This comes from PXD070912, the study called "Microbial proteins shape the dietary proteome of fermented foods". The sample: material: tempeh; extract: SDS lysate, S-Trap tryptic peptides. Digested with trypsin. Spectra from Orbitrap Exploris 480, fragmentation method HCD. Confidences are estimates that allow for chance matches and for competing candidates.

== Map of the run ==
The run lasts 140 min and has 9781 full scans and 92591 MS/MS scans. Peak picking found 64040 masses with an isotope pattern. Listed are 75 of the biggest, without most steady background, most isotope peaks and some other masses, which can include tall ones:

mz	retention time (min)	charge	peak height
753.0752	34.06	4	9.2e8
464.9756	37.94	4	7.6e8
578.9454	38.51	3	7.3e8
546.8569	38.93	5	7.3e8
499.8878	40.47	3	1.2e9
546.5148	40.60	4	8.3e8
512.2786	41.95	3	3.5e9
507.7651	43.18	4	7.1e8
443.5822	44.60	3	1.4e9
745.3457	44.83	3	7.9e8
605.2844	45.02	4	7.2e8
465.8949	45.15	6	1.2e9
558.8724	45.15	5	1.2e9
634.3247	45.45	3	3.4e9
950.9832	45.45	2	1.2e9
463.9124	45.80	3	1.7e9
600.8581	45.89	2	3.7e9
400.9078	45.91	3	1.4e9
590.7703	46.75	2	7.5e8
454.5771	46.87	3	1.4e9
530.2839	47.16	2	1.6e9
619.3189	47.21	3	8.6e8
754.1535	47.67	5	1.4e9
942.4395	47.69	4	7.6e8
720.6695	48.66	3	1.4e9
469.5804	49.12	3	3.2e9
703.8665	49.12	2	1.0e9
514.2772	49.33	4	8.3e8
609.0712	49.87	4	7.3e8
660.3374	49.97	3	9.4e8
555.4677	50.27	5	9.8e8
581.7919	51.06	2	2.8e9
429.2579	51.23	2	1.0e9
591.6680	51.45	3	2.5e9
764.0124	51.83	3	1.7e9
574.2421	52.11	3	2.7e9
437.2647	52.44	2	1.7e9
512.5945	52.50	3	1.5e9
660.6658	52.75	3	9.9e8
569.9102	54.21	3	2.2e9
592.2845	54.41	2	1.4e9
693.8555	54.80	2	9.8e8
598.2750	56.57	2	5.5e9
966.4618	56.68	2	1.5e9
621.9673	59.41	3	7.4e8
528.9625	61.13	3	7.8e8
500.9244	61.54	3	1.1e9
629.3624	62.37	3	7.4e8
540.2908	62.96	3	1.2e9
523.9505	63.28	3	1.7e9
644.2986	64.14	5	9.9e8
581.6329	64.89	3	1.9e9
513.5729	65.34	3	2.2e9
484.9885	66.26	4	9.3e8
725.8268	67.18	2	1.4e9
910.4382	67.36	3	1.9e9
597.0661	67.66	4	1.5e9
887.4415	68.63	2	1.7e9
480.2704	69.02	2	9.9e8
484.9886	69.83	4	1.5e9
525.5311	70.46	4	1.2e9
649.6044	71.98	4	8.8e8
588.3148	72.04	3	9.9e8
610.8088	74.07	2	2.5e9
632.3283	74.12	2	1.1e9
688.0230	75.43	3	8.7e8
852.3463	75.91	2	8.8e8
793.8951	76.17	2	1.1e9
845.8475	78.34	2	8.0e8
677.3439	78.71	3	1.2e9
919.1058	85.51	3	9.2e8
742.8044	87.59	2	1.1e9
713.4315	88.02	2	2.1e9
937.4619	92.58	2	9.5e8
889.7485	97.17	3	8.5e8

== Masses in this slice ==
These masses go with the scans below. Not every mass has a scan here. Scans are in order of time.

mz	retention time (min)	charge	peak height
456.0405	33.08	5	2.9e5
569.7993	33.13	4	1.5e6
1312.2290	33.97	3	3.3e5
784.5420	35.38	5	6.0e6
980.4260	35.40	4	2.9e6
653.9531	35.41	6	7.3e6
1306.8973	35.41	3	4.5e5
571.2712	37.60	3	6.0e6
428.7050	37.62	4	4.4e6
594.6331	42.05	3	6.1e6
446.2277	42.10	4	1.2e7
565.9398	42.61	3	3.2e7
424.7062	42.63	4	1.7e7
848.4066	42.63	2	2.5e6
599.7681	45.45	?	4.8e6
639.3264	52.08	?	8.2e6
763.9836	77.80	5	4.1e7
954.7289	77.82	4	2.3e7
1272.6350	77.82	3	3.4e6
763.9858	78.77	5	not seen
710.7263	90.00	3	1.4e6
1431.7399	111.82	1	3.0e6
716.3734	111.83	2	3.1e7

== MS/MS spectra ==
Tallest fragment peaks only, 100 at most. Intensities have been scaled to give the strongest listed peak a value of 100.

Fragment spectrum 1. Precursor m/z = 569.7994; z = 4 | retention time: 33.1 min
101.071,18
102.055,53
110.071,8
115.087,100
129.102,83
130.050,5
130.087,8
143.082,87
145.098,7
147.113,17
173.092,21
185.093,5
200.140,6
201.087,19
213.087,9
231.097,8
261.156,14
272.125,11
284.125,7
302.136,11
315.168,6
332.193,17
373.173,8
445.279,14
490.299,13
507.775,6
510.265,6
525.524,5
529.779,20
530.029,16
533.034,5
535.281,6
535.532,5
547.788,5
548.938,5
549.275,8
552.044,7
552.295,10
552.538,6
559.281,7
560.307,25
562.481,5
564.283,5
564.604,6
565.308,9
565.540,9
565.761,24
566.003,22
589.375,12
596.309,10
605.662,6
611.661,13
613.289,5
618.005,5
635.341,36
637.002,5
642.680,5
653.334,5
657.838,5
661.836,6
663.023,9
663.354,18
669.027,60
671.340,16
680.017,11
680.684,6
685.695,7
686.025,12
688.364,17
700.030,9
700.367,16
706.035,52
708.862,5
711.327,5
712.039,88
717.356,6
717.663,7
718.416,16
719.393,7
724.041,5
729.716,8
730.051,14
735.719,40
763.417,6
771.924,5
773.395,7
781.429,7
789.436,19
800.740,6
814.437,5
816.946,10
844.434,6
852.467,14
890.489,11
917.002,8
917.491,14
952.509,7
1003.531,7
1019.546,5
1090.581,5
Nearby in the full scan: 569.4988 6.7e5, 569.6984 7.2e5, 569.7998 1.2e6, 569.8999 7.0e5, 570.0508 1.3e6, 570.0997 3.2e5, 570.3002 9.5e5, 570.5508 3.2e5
Sequence: AAETAEAAKNKTAETAEVTKNK - 99%
Ion assignments: 147.113 = y1, 261.156 = y2, 490.299 = y4, 589.375 = y5, 718.416 = y6, 789.436 = y7, 890.489 = y8, 1019.546 = y9, 510.265 = y9++, 1090.581 = y10, 596.309 = y11++, 781.429 = y14++, 816.946 = y15++, 852.467 = y16++, 917.002 = y17++, 611.661 = y17+++, 952.509 = y18++, 635.341 = y18+++, 669.027 = y19+++, 712.039 = y20+++, 735.719 = y21+++, 552.044 = y21++++, 143.082 = b2, 272.125 = b3, 373.173 = b4, 129.102 = y1-H2O, 130.087 = y1-NH3, 708.862 = y13-NH3++, 115.087 = a2, 565.540 = precursor-NH3++++, 145.098 = int(TA-CO), 173.092 = int(TA), 200.140 = int(AK), 201.087 = int(AE), 213.087 = int(ET-H2O), 231.097 = int(ET), 284.125 = int(AET-H2O), 302.136 = int(AET), 102.055 = imm E, 552.295 = y21++++ isotope

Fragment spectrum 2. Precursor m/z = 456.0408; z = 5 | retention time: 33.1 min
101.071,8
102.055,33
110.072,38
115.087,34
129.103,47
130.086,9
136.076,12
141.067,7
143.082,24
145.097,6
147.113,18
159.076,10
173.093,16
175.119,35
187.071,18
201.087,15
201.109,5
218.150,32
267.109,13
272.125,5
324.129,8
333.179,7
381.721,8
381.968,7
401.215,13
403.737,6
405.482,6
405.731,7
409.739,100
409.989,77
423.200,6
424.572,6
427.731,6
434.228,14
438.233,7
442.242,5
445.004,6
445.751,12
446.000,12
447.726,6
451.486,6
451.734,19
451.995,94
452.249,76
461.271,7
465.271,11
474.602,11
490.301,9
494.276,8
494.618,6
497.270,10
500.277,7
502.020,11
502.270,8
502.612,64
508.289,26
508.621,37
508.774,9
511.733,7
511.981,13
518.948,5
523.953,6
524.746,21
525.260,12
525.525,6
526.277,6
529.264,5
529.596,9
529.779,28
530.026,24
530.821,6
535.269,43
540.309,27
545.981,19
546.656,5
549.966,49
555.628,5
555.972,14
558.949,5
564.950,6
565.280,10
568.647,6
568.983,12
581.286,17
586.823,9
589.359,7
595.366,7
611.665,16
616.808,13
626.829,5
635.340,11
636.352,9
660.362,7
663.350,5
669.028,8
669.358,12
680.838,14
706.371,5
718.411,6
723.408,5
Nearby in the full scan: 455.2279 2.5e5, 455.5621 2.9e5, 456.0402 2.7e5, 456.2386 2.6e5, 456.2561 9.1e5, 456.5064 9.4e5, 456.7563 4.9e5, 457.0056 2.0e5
Same neutral mass as scan 1, at another charge and at about the same time. Recurring here: that scan's b2, b3, y1, y4, y6, y17+++, y18+++ and y19+++.
Sequence: AAETAEAAKNKTAETAEVTKNK - 90%
Ion assignments: 147.113 = y1, 490.301 = y4, 589.359 = y5, 718.411 = y6, 445.751 = y8++, 660.362 = y12++, 568.647 = y16+++, 611.665 = y17+++, 635.340 = y18+++, 669.028 = y19+++, 143.082 = b2, 272.125 = b3, 129.103 = y1-H2O, 130.086 = y1-NH3, 115.087 = a2, 102.055 = imm E, 568.983 = y16+++ isotope, 669.358 = y19+++ isotope

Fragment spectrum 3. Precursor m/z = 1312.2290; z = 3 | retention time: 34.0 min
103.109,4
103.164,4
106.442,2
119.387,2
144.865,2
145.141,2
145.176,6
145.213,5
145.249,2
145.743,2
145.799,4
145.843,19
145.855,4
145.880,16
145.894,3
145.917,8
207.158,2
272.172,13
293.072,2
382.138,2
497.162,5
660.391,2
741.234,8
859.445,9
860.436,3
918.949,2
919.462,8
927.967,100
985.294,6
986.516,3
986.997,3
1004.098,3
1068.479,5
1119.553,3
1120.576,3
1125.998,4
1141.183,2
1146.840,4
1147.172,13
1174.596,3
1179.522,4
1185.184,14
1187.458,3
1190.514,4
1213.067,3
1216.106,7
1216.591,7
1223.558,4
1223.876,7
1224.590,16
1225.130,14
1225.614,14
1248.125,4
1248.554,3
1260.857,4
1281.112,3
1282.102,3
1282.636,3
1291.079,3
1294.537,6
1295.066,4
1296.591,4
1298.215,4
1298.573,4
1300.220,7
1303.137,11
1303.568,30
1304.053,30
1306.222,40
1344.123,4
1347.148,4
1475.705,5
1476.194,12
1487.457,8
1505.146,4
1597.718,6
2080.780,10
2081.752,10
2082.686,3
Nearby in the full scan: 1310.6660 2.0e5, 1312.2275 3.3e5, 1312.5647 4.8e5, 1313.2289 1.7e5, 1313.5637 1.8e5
Sequence: HEDDEDEDEEEDQPRPDHP[Oxidation]PQRPSRPEQQEPR - 10%; HEDDEDEDEEEDQPRPDHPP[Oxidation]QRPSRPEQQEPR - 10%; HEDDEDEDEEEDQPRPDHPPQRP[Oxidation]SRPEQQEPR - 10%; HEDDEDEDEEEDQPRPDHPPQRPSRP[Oxidation]EQQEPR - 10%; something else - 60%
Localization is not certain.
Ion assignments, assuming the first: 272.172 = y2, 859.445 = y14++, 927.967 = y15++, 1475.705 = y24++, 1597.718 = y26++, 1185.184 = y29+++, 382.138 = b3, 497.162 = b4, 741.234 = b6, 985.294 = b8, 1487.457 = b12, 2080.780 = b17, 918.949 = y15-H2O++, 919.462 = y15-NH3++, 1216.106 = y20-NH3++, 1306.222 = precursor-H2O+++, 1476.194 = y24++ isotope

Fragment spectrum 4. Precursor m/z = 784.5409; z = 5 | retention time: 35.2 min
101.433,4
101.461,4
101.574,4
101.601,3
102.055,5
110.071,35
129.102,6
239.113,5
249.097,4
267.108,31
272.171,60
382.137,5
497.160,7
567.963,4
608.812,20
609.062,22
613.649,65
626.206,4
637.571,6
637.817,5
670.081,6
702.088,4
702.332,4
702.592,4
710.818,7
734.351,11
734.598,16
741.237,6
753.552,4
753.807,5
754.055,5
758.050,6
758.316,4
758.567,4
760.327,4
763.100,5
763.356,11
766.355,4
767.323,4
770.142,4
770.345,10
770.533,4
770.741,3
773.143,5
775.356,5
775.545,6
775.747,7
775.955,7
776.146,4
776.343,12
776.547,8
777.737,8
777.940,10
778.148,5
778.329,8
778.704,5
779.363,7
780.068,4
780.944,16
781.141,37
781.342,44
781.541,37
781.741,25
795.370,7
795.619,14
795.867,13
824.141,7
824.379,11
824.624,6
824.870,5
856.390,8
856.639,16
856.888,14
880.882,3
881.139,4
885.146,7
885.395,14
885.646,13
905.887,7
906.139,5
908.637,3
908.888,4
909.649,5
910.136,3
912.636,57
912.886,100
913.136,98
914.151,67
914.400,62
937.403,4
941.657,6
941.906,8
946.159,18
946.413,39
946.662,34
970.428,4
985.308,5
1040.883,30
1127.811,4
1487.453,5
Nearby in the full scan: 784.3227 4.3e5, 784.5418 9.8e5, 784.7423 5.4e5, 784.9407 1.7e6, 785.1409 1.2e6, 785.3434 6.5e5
Sequence: HEDDEDEDEEEDQPRPDHPPQRPSRPEQQEPR - 90%
Ion assignments: 272.171 = y2, 567.963 = y14+++, 613.649 = y15+++, 267.108 = b2, 382.137 = b3, 497.160 = b4, 626.206 = b5, 741.237 = b6, 985.308 = b8, 1487.453 = b12, 1040.883 = b17++, 249.097 = b2-H2O, 239.113 = a2, 780.944 = precursor-H2O^5, 781.141 = precursor-NH3^5, 102.055 = imm E, 110.071 = imm H, 781.342 = precursor-NH3^5 isotope, 781.541 = precursor-NH3^5 2nd isotope, 781.741 = precursor-NH3^5 3rd isotope

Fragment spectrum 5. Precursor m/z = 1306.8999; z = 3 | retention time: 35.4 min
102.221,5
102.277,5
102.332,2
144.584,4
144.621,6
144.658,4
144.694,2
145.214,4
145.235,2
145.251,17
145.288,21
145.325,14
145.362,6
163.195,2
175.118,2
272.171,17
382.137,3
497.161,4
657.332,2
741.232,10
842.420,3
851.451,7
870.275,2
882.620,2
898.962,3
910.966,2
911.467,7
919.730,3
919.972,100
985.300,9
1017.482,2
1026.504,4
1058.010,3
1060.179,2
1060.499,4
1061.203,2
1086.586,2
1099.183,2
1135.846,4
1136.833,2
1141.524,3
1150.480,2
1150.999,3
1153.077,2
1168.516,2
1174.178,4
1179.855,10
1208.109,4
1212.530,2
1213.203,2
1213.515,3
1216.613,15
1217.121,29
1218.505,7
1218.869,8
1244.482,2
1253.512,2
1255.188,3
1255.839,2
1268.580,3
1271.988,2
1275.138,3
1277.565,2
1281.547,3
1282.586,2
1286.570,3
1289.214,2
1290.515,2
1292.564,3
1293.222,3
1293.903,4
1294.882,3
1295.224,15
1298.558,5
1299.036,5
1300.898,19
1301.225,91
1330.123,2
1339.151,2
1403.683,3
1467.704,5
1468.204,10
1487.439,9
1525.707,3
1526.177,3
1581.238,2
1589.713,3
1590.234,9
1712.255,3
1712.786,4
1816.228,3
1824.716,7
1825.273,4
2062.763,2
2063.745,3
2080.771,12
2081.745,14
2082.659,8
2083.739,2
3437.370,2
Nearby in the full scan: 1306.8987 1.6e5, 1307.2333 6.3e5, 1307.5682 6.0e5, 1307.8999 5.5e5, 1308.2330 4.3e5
Same neutral mass as scan 4, in a different charge state and at about the same time. Shared peaks include scan 4's b3, b4, b6, b8, b12 and y2.
Sequence: HEDDEDEDEEEDQPRPDHPPQRPSRPEQQEPR - 90%
Ion assignments: 175.118 = y1, 272.171 = y2, 657.332 = y5, 851.451 = y14++, 919.972 = y15++, 1216.613 = y20++, 1467.704 = y24++, 1589.713 = y26++, 1179.855 = y29+++, 382.137 = b3, 497.161 = b4, 741.232 = b6, 870.275 = b7, 985.300 = b8, 1487.439 = b12, 2080.771 = b17, 910.966 = y15-H2O++, 911.467 = y15-NH3++, 1017.482 = y17-NH3++, 1208.109 = y20-NH3++, 1330.123 = y22-NH3++, 1581.238 = y26-NH3++, 2062.763 = b17-H2O, 2063.745 = b17-NH3, 1300.898 = precursor-H2O+++, 1301.225 = precursor-NH3+++, 1217.121 = y20++ isotope, 1468.204 = y24++ isotope

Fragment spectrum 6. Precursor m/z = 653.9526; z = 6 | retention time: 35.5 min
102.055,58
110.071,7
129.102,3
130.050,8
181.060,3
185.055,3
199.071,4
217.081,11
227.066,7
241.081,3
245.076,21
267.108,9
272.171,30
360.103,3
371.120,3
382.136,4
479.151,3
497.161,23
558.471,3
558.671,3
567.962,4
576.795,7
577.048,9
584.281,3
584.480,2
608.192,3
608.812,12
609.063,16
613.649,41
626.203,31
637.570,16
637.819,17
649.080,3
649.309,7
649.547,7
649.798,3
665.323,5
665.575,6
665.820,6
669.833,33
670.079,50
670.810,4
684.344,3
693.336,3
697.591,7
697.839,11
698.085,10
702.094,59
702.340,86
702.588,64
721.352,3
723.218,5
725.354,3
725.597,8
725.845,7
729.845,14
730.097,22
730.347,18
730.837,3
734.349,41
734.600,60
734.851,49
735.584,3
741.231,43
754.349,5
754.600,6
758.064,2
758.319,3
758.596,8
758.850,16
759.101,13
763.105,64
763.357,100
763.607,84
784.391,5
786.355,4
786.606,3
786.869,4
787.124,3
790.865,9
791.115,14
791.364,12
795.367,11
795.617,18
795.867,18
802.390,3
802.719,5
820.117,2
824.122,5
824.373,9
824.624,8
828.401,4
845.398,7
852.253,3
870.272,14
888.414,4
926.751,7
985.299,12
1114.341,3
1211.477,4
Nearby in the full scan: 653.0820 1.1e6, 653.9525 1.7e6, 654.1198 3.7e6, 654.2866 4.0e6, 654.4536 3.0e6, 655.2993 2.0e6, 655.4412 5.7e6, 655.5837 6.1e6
Same neutral mass as scan 4, at another charge and at about the same time. Shared peaks include scan 4's b3, b4, b5, b6, b8, y2, y14+++ and y15+++.
Sequence: HEDDEDEDEEEDQPRPDHPPQRPSRPEQQEPR - 90%
Ion assignments: 272.171 = y2, 567.962 = y14+++, 613.649 = y15+++, 684.344 = y17+++, 267.108 = b2, 382.136 = b3, 497.161 = b4, 626.203 = b5, 741.231 = b6, 371.120 = b6++, 870.272 = b7, 985.299 = b8, 1114.341 = b9, 479.151 = b4-H2O, 608.192 = b5-H2O, 723.218 = b6-H2O, 102.055 = imm E, 110.071 = imm H

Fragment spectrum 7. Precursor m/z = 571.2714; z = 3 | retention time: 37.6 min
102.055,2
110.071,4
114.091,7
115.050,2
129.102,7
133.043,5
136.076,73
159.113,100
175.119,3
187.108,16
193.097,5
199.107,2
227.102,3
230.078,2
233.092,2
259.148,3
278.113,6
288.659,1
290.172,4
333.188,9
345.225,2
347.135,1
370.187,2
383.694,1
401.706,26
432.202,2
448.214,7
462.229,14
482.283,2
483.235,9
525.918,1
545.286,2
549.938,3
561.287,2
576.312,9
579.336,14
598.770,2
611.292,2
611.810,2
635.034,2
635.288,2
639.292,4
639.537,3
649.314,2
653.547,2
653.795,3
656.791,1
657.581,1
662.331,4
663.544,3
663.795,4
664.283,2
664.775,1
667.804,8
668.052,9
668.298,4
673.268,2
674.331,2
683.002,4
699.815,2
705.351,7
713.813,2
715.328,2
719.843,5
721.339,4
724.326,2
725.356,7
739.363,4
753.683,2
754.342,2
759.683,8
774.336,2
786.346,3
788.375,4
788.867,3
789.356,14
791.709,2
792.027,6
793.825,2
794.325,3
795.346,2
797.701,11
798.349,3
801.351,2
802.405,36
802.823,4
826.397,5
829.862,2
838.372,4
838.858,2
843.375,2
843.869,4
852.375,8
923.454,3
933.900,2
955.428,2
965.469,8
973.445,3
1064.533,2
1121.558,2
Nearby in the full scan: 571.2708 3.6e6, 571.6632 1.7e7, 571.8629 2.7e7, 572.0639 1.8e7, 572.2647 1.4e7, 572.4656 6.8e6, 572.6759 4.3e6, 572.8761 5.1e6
Sequence: RGM[Oxidation]AIEDPSC[Carbamidomethyl]PHGIR - 90%
Ion assignments: 175.119 = y1, 345.225 = y3, 482.283 = y4, 579.336 = y5, 290.172 = y5++, 739.363 = y6, 370.187 = y6++, 826.397 = y7, 923.454 = y8, 462.229 = y8++, 432.202 = b4, 545.286 = b5, 674.331 = b6, 789.356 = b7, 973.445 = b9, 725.356 = b7-CH4SO, 955.428 = b9-H2O, 549.938 = precursor-CH4SO+++, 102.055 = imm E, 110.071 = imm H, 133.043 = imm C(cam)
Another precursor seems to contribute: SVGGYNDDTNKQHDTTGVYPEKDTGR (5+), giving 187.108 = b2, 333.188 = y3, 448.214 = y4, 576.312 = y5, 705.351 = y6, 802.405 = y7, 965.469 = y8, 1064.533 = y9, 1121.558 = y10

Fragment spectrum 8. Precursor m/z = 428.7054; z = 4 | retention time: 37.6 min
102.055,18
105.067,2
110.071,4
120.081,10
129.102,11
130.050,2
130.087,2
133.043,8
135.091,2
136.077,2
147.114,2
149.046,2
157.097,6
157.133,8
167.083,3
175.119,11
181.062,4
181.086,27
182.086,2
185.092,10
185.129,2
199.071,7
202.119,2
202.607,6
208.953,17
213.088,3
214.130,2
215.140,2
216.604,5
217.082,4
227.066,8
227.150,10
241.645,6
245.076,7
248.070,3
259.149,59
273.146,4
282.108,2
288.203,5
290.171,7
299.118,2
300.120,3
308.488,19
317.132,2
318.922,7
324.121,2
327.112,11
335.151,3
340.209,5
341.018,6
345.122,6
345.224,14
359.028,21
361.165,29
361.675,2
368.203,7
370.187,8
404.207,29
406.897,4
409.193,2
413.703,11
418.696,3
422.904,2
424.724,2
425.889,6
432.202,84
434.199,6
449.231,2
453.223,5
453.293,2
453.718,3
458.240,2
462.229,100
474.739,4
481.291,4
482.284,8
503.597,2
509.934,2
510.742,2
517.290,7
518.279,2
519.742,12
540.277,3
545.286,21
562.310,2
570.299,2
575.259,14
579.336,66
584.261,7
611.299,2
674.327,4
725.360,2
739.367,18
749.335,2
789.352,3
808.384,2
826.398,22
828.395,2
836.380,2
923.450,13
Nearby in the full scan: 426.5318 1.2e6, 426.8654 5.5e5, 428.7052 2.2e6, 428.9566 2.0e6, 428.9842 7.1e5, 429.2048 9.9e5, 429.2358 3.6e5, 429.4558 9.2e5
The same neutral mass as scan 7, in a different charge state and at about the same time. Shared peaks include that scan's y4, y5, y5++, y6, y6++, y7, y8 and y8++.
Sequence: RGM[Oxidation]AIEDPSC[Carbamidomethyl]PHGIR - 99%
Ion assignments: 175.119 = y1, 288.203 = y2, 345.224 = y3, 482.284 = y4, 241.645 = y4++, 579.336 = y5, 290.171 = y5++, 739.367 = y6, 370.187 = y6++, 826.398 = y7, 413.703 = y7++, 923.450 = y8, 462.229 = y8++, 308.488 = y8+++, 519.742 = y9++, 584.261 = y10++, 214.130 = b2, 361.165 = b3, 181.086 = b3++, 432.202 = b4, 216.604 = b4++, 545.286 = b5, 273.146 = b5++, 674.327 = b6, 789.352 = b7, 562.310 = y5-NH3, 361.675 = y6-NH3++, 808.384 = y7-H2O, 453.223 = y8-H2O++, 453.718 = y8-NH3++, 510.742 = y9-H2O++, 575.259 = y10-H2O++, 368.203 = b4-CH4SO, 481.291 = b5-CH4SO, 725.360 = b7-CH4SO, 404.207 = a4, 517.290 = a5, 157.097 = int(PS-CO), 157.133 = int(AI-CO), 167.083 = int(PS-H2O), 185.092 = int(PS), 185.129 = int(AI), 213.088 = int(DP), 217.082 = int(ED-CO), 227.066 = int(ED-H2O), 245.076 = int(ED), 248.070 = int(SC[Carbamidomethyl]), 282.108 = int(DPS-H2O), 300.120 = int(DPS), 327.112 = int(PSC[Carbamidomethyl]-H2O), 345.122 = int(PSC[Carbamidomethyl]), 102.055 = imm E, 110.071 = imm H, 133.043 = imm C(cam)

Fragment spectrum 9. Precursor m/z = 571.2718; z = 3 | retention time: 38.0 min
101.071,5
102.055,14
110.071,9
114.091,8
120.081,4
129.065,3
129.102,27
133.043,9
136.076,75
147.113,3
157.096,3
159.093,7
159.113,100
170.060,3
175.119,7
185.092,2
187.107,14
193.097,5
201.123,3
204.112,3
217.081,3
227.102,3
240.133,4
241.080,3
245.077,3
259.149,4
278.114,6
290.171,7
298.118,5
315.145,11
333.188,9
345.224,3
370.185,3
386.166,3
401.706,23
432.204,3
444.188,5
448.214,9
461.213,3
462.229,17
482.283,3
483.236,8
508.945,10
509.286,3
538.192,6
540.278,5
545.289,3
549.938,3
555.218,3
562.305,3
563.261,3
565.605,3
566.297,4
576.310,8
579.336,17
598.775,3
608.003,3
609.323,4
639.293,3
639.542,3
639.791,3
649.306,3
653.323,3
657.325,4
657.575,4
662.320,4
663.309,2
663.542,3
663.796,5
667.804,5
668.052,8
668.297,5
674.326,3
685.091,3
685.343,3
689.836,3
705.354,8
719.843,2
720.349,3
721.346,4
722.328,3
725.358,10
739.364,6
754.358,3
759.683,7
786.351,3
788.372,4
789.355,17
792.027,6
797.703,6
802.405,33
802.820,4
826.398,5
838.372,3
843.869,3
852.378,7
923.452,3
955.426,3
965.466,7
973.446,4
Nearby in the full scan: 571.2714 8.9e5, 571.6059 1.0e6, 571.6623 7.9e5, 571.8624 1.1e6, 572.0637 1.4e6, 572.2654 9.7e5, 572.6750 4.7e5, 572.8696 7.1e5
The same neutral mass as scan 8, at another charge and at about the same time. Shared peaks include scan 8's y4, y5, y5++, y6, y6++, y7, y8 and y8++.
Sequence: RGM[Oxidation]AIEDPSC[Carbamidomethyl]PHGIR - 99%
Ion assignments: 175.119 = y1, 345.224 = y3, 482.283 = y4, 579.336 = y5, 290.171 = y5++, 739.364 = y6, 370.185 = y6++, 826.398 = y7, 923.452 = y8, 462.229 = y8++, 432.204 = b4, 545.289 = b5, 674.326 = b6, 789.355 = b7, 973.446 = b9, 562.305 = y5-NH3, 667.804 = y12-NH3++, 725.358 = b7-CH4SO, 955.426 = b9-H2O, 549.938 = precursor-CH4SO+++, 102.055 = imm E, 110.071 = imm H, 133.043 = imm C(cam)
Another precursor seems to contribute: SVGGYNDDTNKQHDTTGVYPEKDTGR (5+), giving 187.107 = b2, 333.188 = y3, 448.214 = y4, 576.310 = y5, 705.354 = y6, 802.405 = y7, 965.466 = y8

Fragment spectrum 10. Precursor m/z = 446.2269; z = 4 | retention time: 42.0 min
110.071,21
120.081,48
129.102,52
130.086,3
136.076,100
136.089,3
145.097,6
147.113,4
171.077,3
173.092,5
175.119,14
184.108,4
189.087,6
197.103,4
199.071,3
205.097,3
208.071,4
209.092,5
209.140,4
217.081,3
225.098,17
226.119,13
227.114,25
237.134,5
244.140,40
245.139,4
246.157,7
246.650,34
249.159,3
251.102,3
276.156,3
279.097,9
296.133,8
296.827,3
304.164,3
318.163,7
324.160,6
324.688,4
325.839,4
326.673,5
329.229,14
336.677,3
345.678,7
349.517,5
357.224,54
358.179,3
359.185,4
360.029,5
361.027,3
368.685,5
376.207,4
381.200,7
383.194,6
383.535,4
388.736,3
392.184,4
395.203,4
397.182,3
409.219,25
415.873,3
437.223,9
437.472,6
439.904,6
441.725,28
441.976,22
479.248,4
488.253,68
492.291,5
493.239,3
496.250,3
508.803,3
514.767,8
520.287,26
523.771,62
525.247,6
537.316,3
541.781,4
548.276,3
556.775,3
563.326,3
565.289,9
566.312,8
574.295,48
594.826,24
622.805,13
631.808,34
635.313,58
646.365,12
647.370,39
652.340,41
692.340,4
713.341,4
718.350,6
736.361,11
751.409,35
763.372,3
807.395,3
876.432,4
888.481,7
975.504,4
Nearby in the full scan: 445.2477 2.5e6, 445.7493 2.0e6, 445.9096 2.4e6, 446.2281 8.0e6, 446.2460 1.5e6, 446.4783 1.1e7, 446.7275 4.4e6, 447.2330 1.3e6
Sequence: SRIYDTASHVKDYAR - 99%
Ion assignments: 175.119 = y1, 246.157 = y2, 409.219 = y3, 652.340 = y5, 326.673 = y5++, 751.409 = y6, 376.207 = y6++, 296.827 = y7+++, 975.504 = y8, 488.253 = y8++, 325.839 = y8+++, 523.771 = y9++, 349.517 = y9+++, 574.295 = y10++, 631.808 = y11++, 713.341 = y12++, 244.140 = b2, 357.224 = b3, 520.287 = b4, 635.313 = b5, 318.163 = b5++, 736.361 = b6, 368.685 = b6++, 807.395 = b7, 479.248 = y8-H2O++, 514.767 = y9-H2O++, 565.289 = y10-H2O++, 622.805 = y11-H2O++, 227.114 = b2-NH3, 718.350 = b6-H2O, 556.775 = b10-H2O++, 329.229 = a3, 492.291 = a4, 441.725 = precursor-H2O++++, 441.976 = precursor-NH3++++, 145.097 = int(TA-CO), 173.092 = int(TA), 189.087 = int(DT-CO), 197.103 = int(SH-CO), 199.071 = int(DT-H2O), 209.140 = int(HV-CO), 217.081 = int(DT), 225.098 = int(SH), 237.134 = int(HV), 251.102 = int(YD-CO), 279.097 = int(YD), 296.133 = int(ASH), 392.184 = int(IYD), 395.203 = int(ASHV), 397.182 = int(TASH), 110.071 = imm H, 136.076 = imm Y

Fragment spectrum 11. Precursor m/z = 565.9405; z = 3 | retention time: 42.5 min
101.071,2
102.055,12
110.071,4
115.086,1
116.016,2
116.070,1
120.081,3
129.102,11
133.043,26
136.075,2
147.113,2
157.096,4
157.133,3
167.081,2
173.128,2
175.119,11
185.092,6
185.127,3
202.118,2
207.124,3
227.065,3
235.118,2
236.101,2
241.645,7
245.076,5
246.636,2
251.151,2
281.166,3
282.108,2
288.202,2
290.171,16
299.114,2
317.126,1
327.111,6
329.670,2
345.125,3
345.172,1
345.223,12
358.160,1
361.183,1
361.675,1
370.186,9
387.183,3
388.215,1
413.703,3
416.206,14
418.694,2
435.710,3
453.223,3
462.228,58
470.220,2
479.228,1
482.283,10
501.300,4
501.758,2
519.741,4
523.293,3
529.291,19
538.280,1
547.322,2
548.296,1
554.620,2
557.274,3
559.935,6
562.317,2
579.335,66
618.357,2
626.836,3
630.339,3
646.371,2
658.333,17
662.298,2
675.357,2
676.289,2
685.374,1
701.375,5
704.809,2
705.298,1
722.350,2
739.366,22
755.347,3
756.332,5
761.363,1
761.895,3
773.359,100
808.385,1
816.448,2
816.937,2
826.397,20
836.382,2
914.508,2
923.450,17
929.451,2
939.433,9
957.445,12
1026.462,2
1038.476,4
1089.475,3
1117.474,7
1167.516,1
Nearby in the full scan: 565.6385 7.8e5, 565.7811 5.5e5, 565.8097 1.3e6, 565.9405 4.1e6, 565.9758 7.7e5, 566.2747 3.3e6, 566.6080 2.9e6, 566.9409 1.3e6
Compared with scan 7, the neutral mass is about 15.99 Da lighter. Shared peaks include scan 7's y4, y5, y5++, y6, y6++, y7, y8 and y8++. Moved by the same mass: scan 7's b4 to 416.206, b5 to 529.291, b6 to 658.333, b7 to 773.359, b9 to 957.445.
Sequence: RGMAIEDPSC[Carbamidomethyl]PHGIR - 99%
Ion assignments: 175.119 = y1, 288.202 = y2, 345.223 = y3, 482.283 = y4, 241.645 = y4++, 579.335 = y5, 290.171 = y5++, 739.366 = y6, 370.186 = y6++, 826.397 = y7, 413.703 = y7++, 923.450 = y8, 462.228 = y8++, 1038.476 = y9, 519.741 = y9++, 1167.516 = y10, 345.172 = b3, 416.206 = b4, 529.291 = b5, 658.333 = b6, 329.670 = b6++, 773.359 = b7, 387.183 = b7++, 435.710 = b8++, 957.445 = b9, 479.228 = b9++, 1117.474 = b10, 704.809 = b13++, 361.675 = y6-NH3++, 808.385 = y7-H2O, 453.223 = y8-H2O++, 755.347 = b7-H2O, 756.332 = b7-NH3, 939.433 = b9-H2O, 470.220 = b9-H2O++, 630.339 = a6, 929.451 = a9, 1089.475 = a10, 559.935 = precursor-H2O+++, 157.096 = int(PS-CO), 157.133 = int(AI-CO), 167.081 = int(PS-H2O), 185.092 = int(PS), 185.127 = int(AI), 207.124 = int(PH-CO), 227.065 = int(ED-H2O), 235.118 = int(PH), 245.076 = int(ED), 358.160 = int(IED), 102.055 = imm E, 110.071 = imm H, 133.043 = imm C(cam)

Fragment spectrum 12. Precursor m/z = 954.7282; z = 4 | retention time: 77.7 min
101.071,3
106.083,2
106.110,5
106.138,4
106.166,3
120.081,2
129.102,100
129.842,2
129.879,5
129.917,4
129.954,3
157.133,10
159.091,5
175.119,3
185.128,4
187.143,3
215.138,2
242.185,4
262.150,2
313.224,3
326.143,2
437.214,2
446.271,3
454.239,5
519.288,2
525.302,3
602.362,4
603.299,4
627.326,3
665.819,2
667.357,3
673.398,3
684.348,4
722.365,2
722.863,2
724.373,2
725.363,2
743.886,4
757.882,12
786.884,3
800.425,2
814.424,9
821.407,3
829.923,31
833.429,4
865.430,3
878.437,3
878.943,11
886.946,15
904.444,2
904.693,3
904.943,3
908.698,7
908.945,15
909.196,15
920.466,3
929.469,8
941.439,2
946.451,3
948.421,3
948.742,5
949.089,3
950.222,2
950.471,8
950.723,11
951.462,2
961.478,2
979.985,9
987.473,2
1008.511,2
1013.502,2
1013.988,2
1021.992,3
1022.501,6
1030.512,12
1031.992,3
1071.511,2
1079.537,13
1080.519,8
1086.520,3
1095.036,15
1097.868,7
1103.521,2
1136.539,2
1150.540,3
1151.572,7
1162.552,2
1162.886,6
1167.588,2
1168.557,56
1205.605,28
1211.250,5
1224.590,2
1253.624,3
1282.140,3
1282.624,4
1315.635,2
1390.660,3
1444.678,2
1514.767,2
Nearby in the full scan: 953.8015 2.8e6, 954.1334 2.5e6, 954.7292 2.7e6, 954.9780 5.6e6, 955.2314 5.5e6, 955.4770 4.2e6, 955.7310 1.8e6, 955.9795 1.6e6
Sequence: ALKPDNRIESEGGFIETWNPNNKPFQC[Carbamidomethyl]AGVALSR - 99%
Ion assignments: 175.119 = y1, 262.150 = y2, 446.271 = y4, 602.362 = y6, 673.398 = y7, 833.429 = y8, 961.478 = y9, 1205.605 = y11, 603.299 = y11++, 667.357 = y12++, 724.373 = y13++, 829.923 = y15++, 886.946 = y16++, 979.985 = y17++, 1030.512 = y18++, 1095.036 = y19++, 1151.572 = y20++, 1282.140 = y23++, 1097.868 = y29+++, 1168.557 = y31+++, 1211.250 = y32+++, 908.698 = y32++++, 185.128 = b2, 313.224 = b3, 525.302 = b5, 519.288 = b9++, 627.326 = b11++, 684.348 = b13++, 1514.767 = b14, 757.882 = b14++, 814.424 = b15++, 878.943 = b16++, 929.469 = b17++, 1022.501 = b18++, 1079.537 = b19++, 821.407 = y15-NH3++, 878.437 = y16-NH3++, 1021.992 = y18-NH3++, 1086.520 = y19-NH3++, 920.466 = b17-H2O++, 1013.502 = b18-H2O++, 1013.988 = b18-NH3++, 157.133 = a2, 950.222 = precursor-H2O++++, 950.471 = precursor-NH3++++, 242.185 = int(LK), 326.143 = int(NPN), 454.239 = int(PNNK), 101.071 = imm Q, 120.081 = imm F, 159.091 = imm W, 908.945 = y32++++ isotope, 909.196 = y32++++ 2nd isotope, 950.723 = precursor-NH3++++ isotope

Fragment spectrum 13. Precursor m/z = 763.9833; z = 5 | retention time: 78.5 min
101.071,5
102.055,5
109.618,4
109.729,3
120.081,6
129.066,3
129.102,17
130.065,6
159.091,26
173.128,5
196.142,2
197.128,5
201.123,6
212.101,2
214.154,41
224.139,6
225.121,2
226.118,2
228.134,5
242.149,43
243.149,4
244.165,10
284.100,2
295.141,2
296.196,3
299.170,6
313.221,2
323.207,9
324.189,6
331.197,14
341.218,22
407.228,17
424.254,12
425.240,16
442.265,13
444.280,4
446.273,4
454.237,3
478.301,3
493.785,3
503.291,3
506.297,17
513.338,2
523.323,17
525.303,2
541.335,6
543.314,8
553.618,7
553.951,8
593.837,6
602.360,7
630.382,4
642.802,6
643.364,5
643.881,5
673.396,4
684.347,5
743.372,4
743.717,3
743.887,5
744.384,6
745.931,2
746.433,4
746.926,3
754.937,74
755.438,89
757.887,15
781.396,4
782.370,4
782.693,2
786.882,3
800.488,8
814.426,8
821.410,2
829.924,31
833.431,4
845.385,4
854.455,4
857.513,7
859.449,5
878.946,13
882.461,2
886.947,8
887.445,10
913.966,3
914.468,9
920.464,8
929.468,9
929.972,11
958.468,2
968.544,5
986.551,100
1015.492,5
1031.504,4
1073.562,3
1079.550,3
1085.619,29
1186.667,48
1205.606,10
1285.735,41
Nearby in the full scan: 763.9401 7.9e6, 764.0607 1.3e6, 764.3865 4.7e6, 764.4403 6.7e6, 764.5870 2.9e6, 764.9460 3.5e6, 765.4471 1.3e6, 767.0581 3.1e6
The same neutral mass as scan 12, in a different charge state. The peaks in common include scan 12's b17++, y4, y6, y7, y8, y11, y15++ and y16++.
Sequence: ALKPDNRIESEGGFIETWNPNNKPFQC[Carbamidomethyl]AGVALSR - 90%
Ion assignments: 446.273 = y4, 602.360 = y6, 673.396 = y7, 833.431 = y8, 1205.606 = y11, 781.396 = y14++, 829.924 = y15++, 553.618 = y15+++, 886.947 = y16++, 313.221 = b3, 525.303 = b5, 684.347 = b13++, 757.887 = b14++, 814.426 = b15++, 878.946 = b16++, 929.468 = b17++, 821.410 = y15-NH3++, 296.196 = b3-NH3, 197.128 = b4-NH3++, 920.464 = b17-H2O++, 101.071 = imm Q, 102.055 = imm E, 120.081 = imm F, 159.091 = imm W, 553.951 = y15+++ isotope, 887.445 = y16++ isotope, 929.972 = b17++ isotope

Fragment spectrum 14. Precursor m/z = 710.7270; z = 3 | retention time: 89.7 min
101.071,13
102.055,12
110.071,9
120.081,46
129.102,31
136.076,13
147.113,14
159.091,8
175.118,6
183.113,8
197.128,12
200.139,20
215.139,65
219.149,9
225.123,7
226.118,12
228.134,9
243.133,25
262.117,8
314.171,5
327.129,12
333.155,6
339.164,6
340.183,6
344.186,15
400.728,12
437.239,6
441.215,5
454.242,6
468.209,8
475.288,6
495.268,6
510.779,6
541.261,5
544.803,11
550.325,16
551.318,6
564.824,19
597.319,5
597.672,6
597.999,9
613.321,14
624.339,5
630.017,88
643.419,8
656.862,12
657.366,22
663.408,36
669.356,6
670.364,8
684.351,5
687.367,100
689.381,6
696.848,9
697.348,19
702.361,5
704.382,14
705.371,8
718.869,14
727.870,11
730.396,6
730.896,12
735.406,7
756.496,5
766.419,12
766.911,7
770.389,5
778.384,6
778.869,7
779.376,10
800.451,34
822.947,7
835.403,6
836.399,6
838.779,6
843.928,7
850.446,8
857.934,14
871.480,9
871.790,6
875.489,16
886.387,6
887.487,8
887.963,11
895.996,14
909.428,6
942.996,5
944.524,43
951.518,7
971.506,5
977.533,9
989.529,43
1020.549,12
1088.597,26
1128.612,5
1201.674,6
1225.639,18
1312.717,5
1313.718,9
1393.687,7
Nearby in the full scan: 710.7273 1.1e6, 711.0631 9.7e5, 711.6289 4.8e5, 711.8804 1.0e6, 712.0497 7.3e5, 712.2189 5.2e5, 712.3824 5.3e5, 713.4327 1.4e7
Sequence: EIPPELILPDNVLPDKAEK - 99%
Ion assignments: 147.113 = y1, 475.288 = y4, 687.367 = y6, 344.186 = y6++, 800.451 = y7, 400.728 = y7++, 1225.639 = y11, 613.321 = y11++, 895.996 = y16++, 944.524 = y17++, 630.017 = y17+++, 243.133 = b2, 340.183 = b3, 437.239 = b4, 129.102 = y1-H2O, 669.356 = y6-H2O, 887.487 = y16-NH3++, 225.123 = b2-H2O, 1312.717 = b12-H2O, 102.055 = a1, 215.139 = a2, 327.129 = int(PDN), 541.261 = int(PDKAE), 550.325 = int(PPELI), 663.408 = int(PPELIL)

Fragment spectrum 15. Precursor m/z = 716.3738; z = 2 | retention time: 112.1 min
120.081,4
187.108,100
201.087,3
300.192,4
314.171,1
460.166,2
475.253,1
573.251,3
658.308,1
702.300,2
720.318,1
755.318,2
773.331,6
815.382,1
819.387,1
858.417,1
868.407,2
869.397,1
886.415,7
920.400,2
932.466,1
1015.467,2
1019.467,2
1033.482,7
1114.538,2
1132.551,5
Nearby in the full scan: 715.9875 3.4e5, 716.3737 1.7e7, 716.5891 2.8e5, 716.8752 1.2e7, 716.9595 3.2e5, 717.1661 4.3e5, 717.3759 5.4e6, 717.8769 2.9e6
Sequence: AELSEQDIFVIPA - 99%
Ion assignments: 187.108 = y2, 300.192 = y3, 201.087 = b2, 314.171 = b3, 658.308 = b6, 773.331 = b7, 886.415 = b8, 1033.482 = b9, 1132.551 = b10, 755.318 = b7-H2O, 868.407 = b8-H2O, 1015.467 = b9-H2O, 1114.538 = b10-H2O, 858.417 = a8, 460.166 = int(SEQD), 475.253 = int(DIFV), 120.081 = imm F

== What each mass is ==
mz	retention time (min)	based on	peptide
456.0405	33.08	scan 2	AAETAEAAKNKTAETAEVTKNK
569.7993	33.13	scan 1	AAETAEAAKNKTAETAEVTKNK
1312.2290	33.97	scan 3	HEDDEDEDEEEDQPRPDHP[Oxidation]PQRPSRPEQQEPR (only a guess)
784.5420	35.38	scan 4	HEDDEDEDEEEDQPRPDHPPQRPSRPEQQEPR
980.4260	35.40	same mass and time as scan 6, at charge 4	HEDDEDEDEEEDQPRPDHPPQRPSRPEQQEPR
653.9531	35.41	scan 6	HEDDEDEDEEEDQPRPDHPPQRPSRPEQQEPR
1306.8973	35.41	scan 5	HEDDEDEDEEEDQPRPDHPPQRPSRPEQQEPR
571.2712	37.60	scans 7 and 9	RGM[Oxidation]AIEDPSC[Carbamidomethyl]PHGIR
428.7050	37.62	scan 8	RGM[Oxidation]AIEDPSC[Carbamidomethyl]PHGIR
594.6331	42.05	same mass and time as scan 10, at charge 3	SRIYDTASHVKDYAR
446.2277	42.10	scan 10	SRIYDTASHVKDYAR
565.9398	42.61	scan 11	RGMAIEDPSC[Carbamidomethyl]PHGIR
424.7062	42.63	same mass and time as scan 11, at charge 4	RGMAIEDPSC[Carbamidomethyl]PHGIR
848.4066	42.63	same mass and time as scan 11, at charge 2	RGMAIEDPSC[Carbamidomethyl]PHGIR
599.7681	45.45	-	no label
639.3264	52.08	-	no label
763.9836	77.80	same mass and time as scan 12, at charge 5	ALKPDNRIESEGGFIETWNPNNKPFQC[Carbamidomethyl]AGVALSR
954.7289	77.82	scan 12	ALKPDNRIESEGGFIETWNPNNKPFQC[Carbamidomethyl]AGVALSR
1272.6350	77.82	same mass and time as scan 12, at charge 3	ALKPDNRIESEGGFIETWNPNNKPFQC[Carbamidomethyl]AGVALSR
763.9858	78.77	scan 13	ALKPDNRIESEGGFIETWNPNNKPFQC[Carbamidomethyl]AGVALSR
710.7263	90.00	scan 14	EIPPELILPDNVLPDKAEK
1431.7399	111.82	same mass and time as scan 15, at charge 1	AELSEQDIFVIPA
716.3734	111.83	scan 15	AELSEQDIFVIPA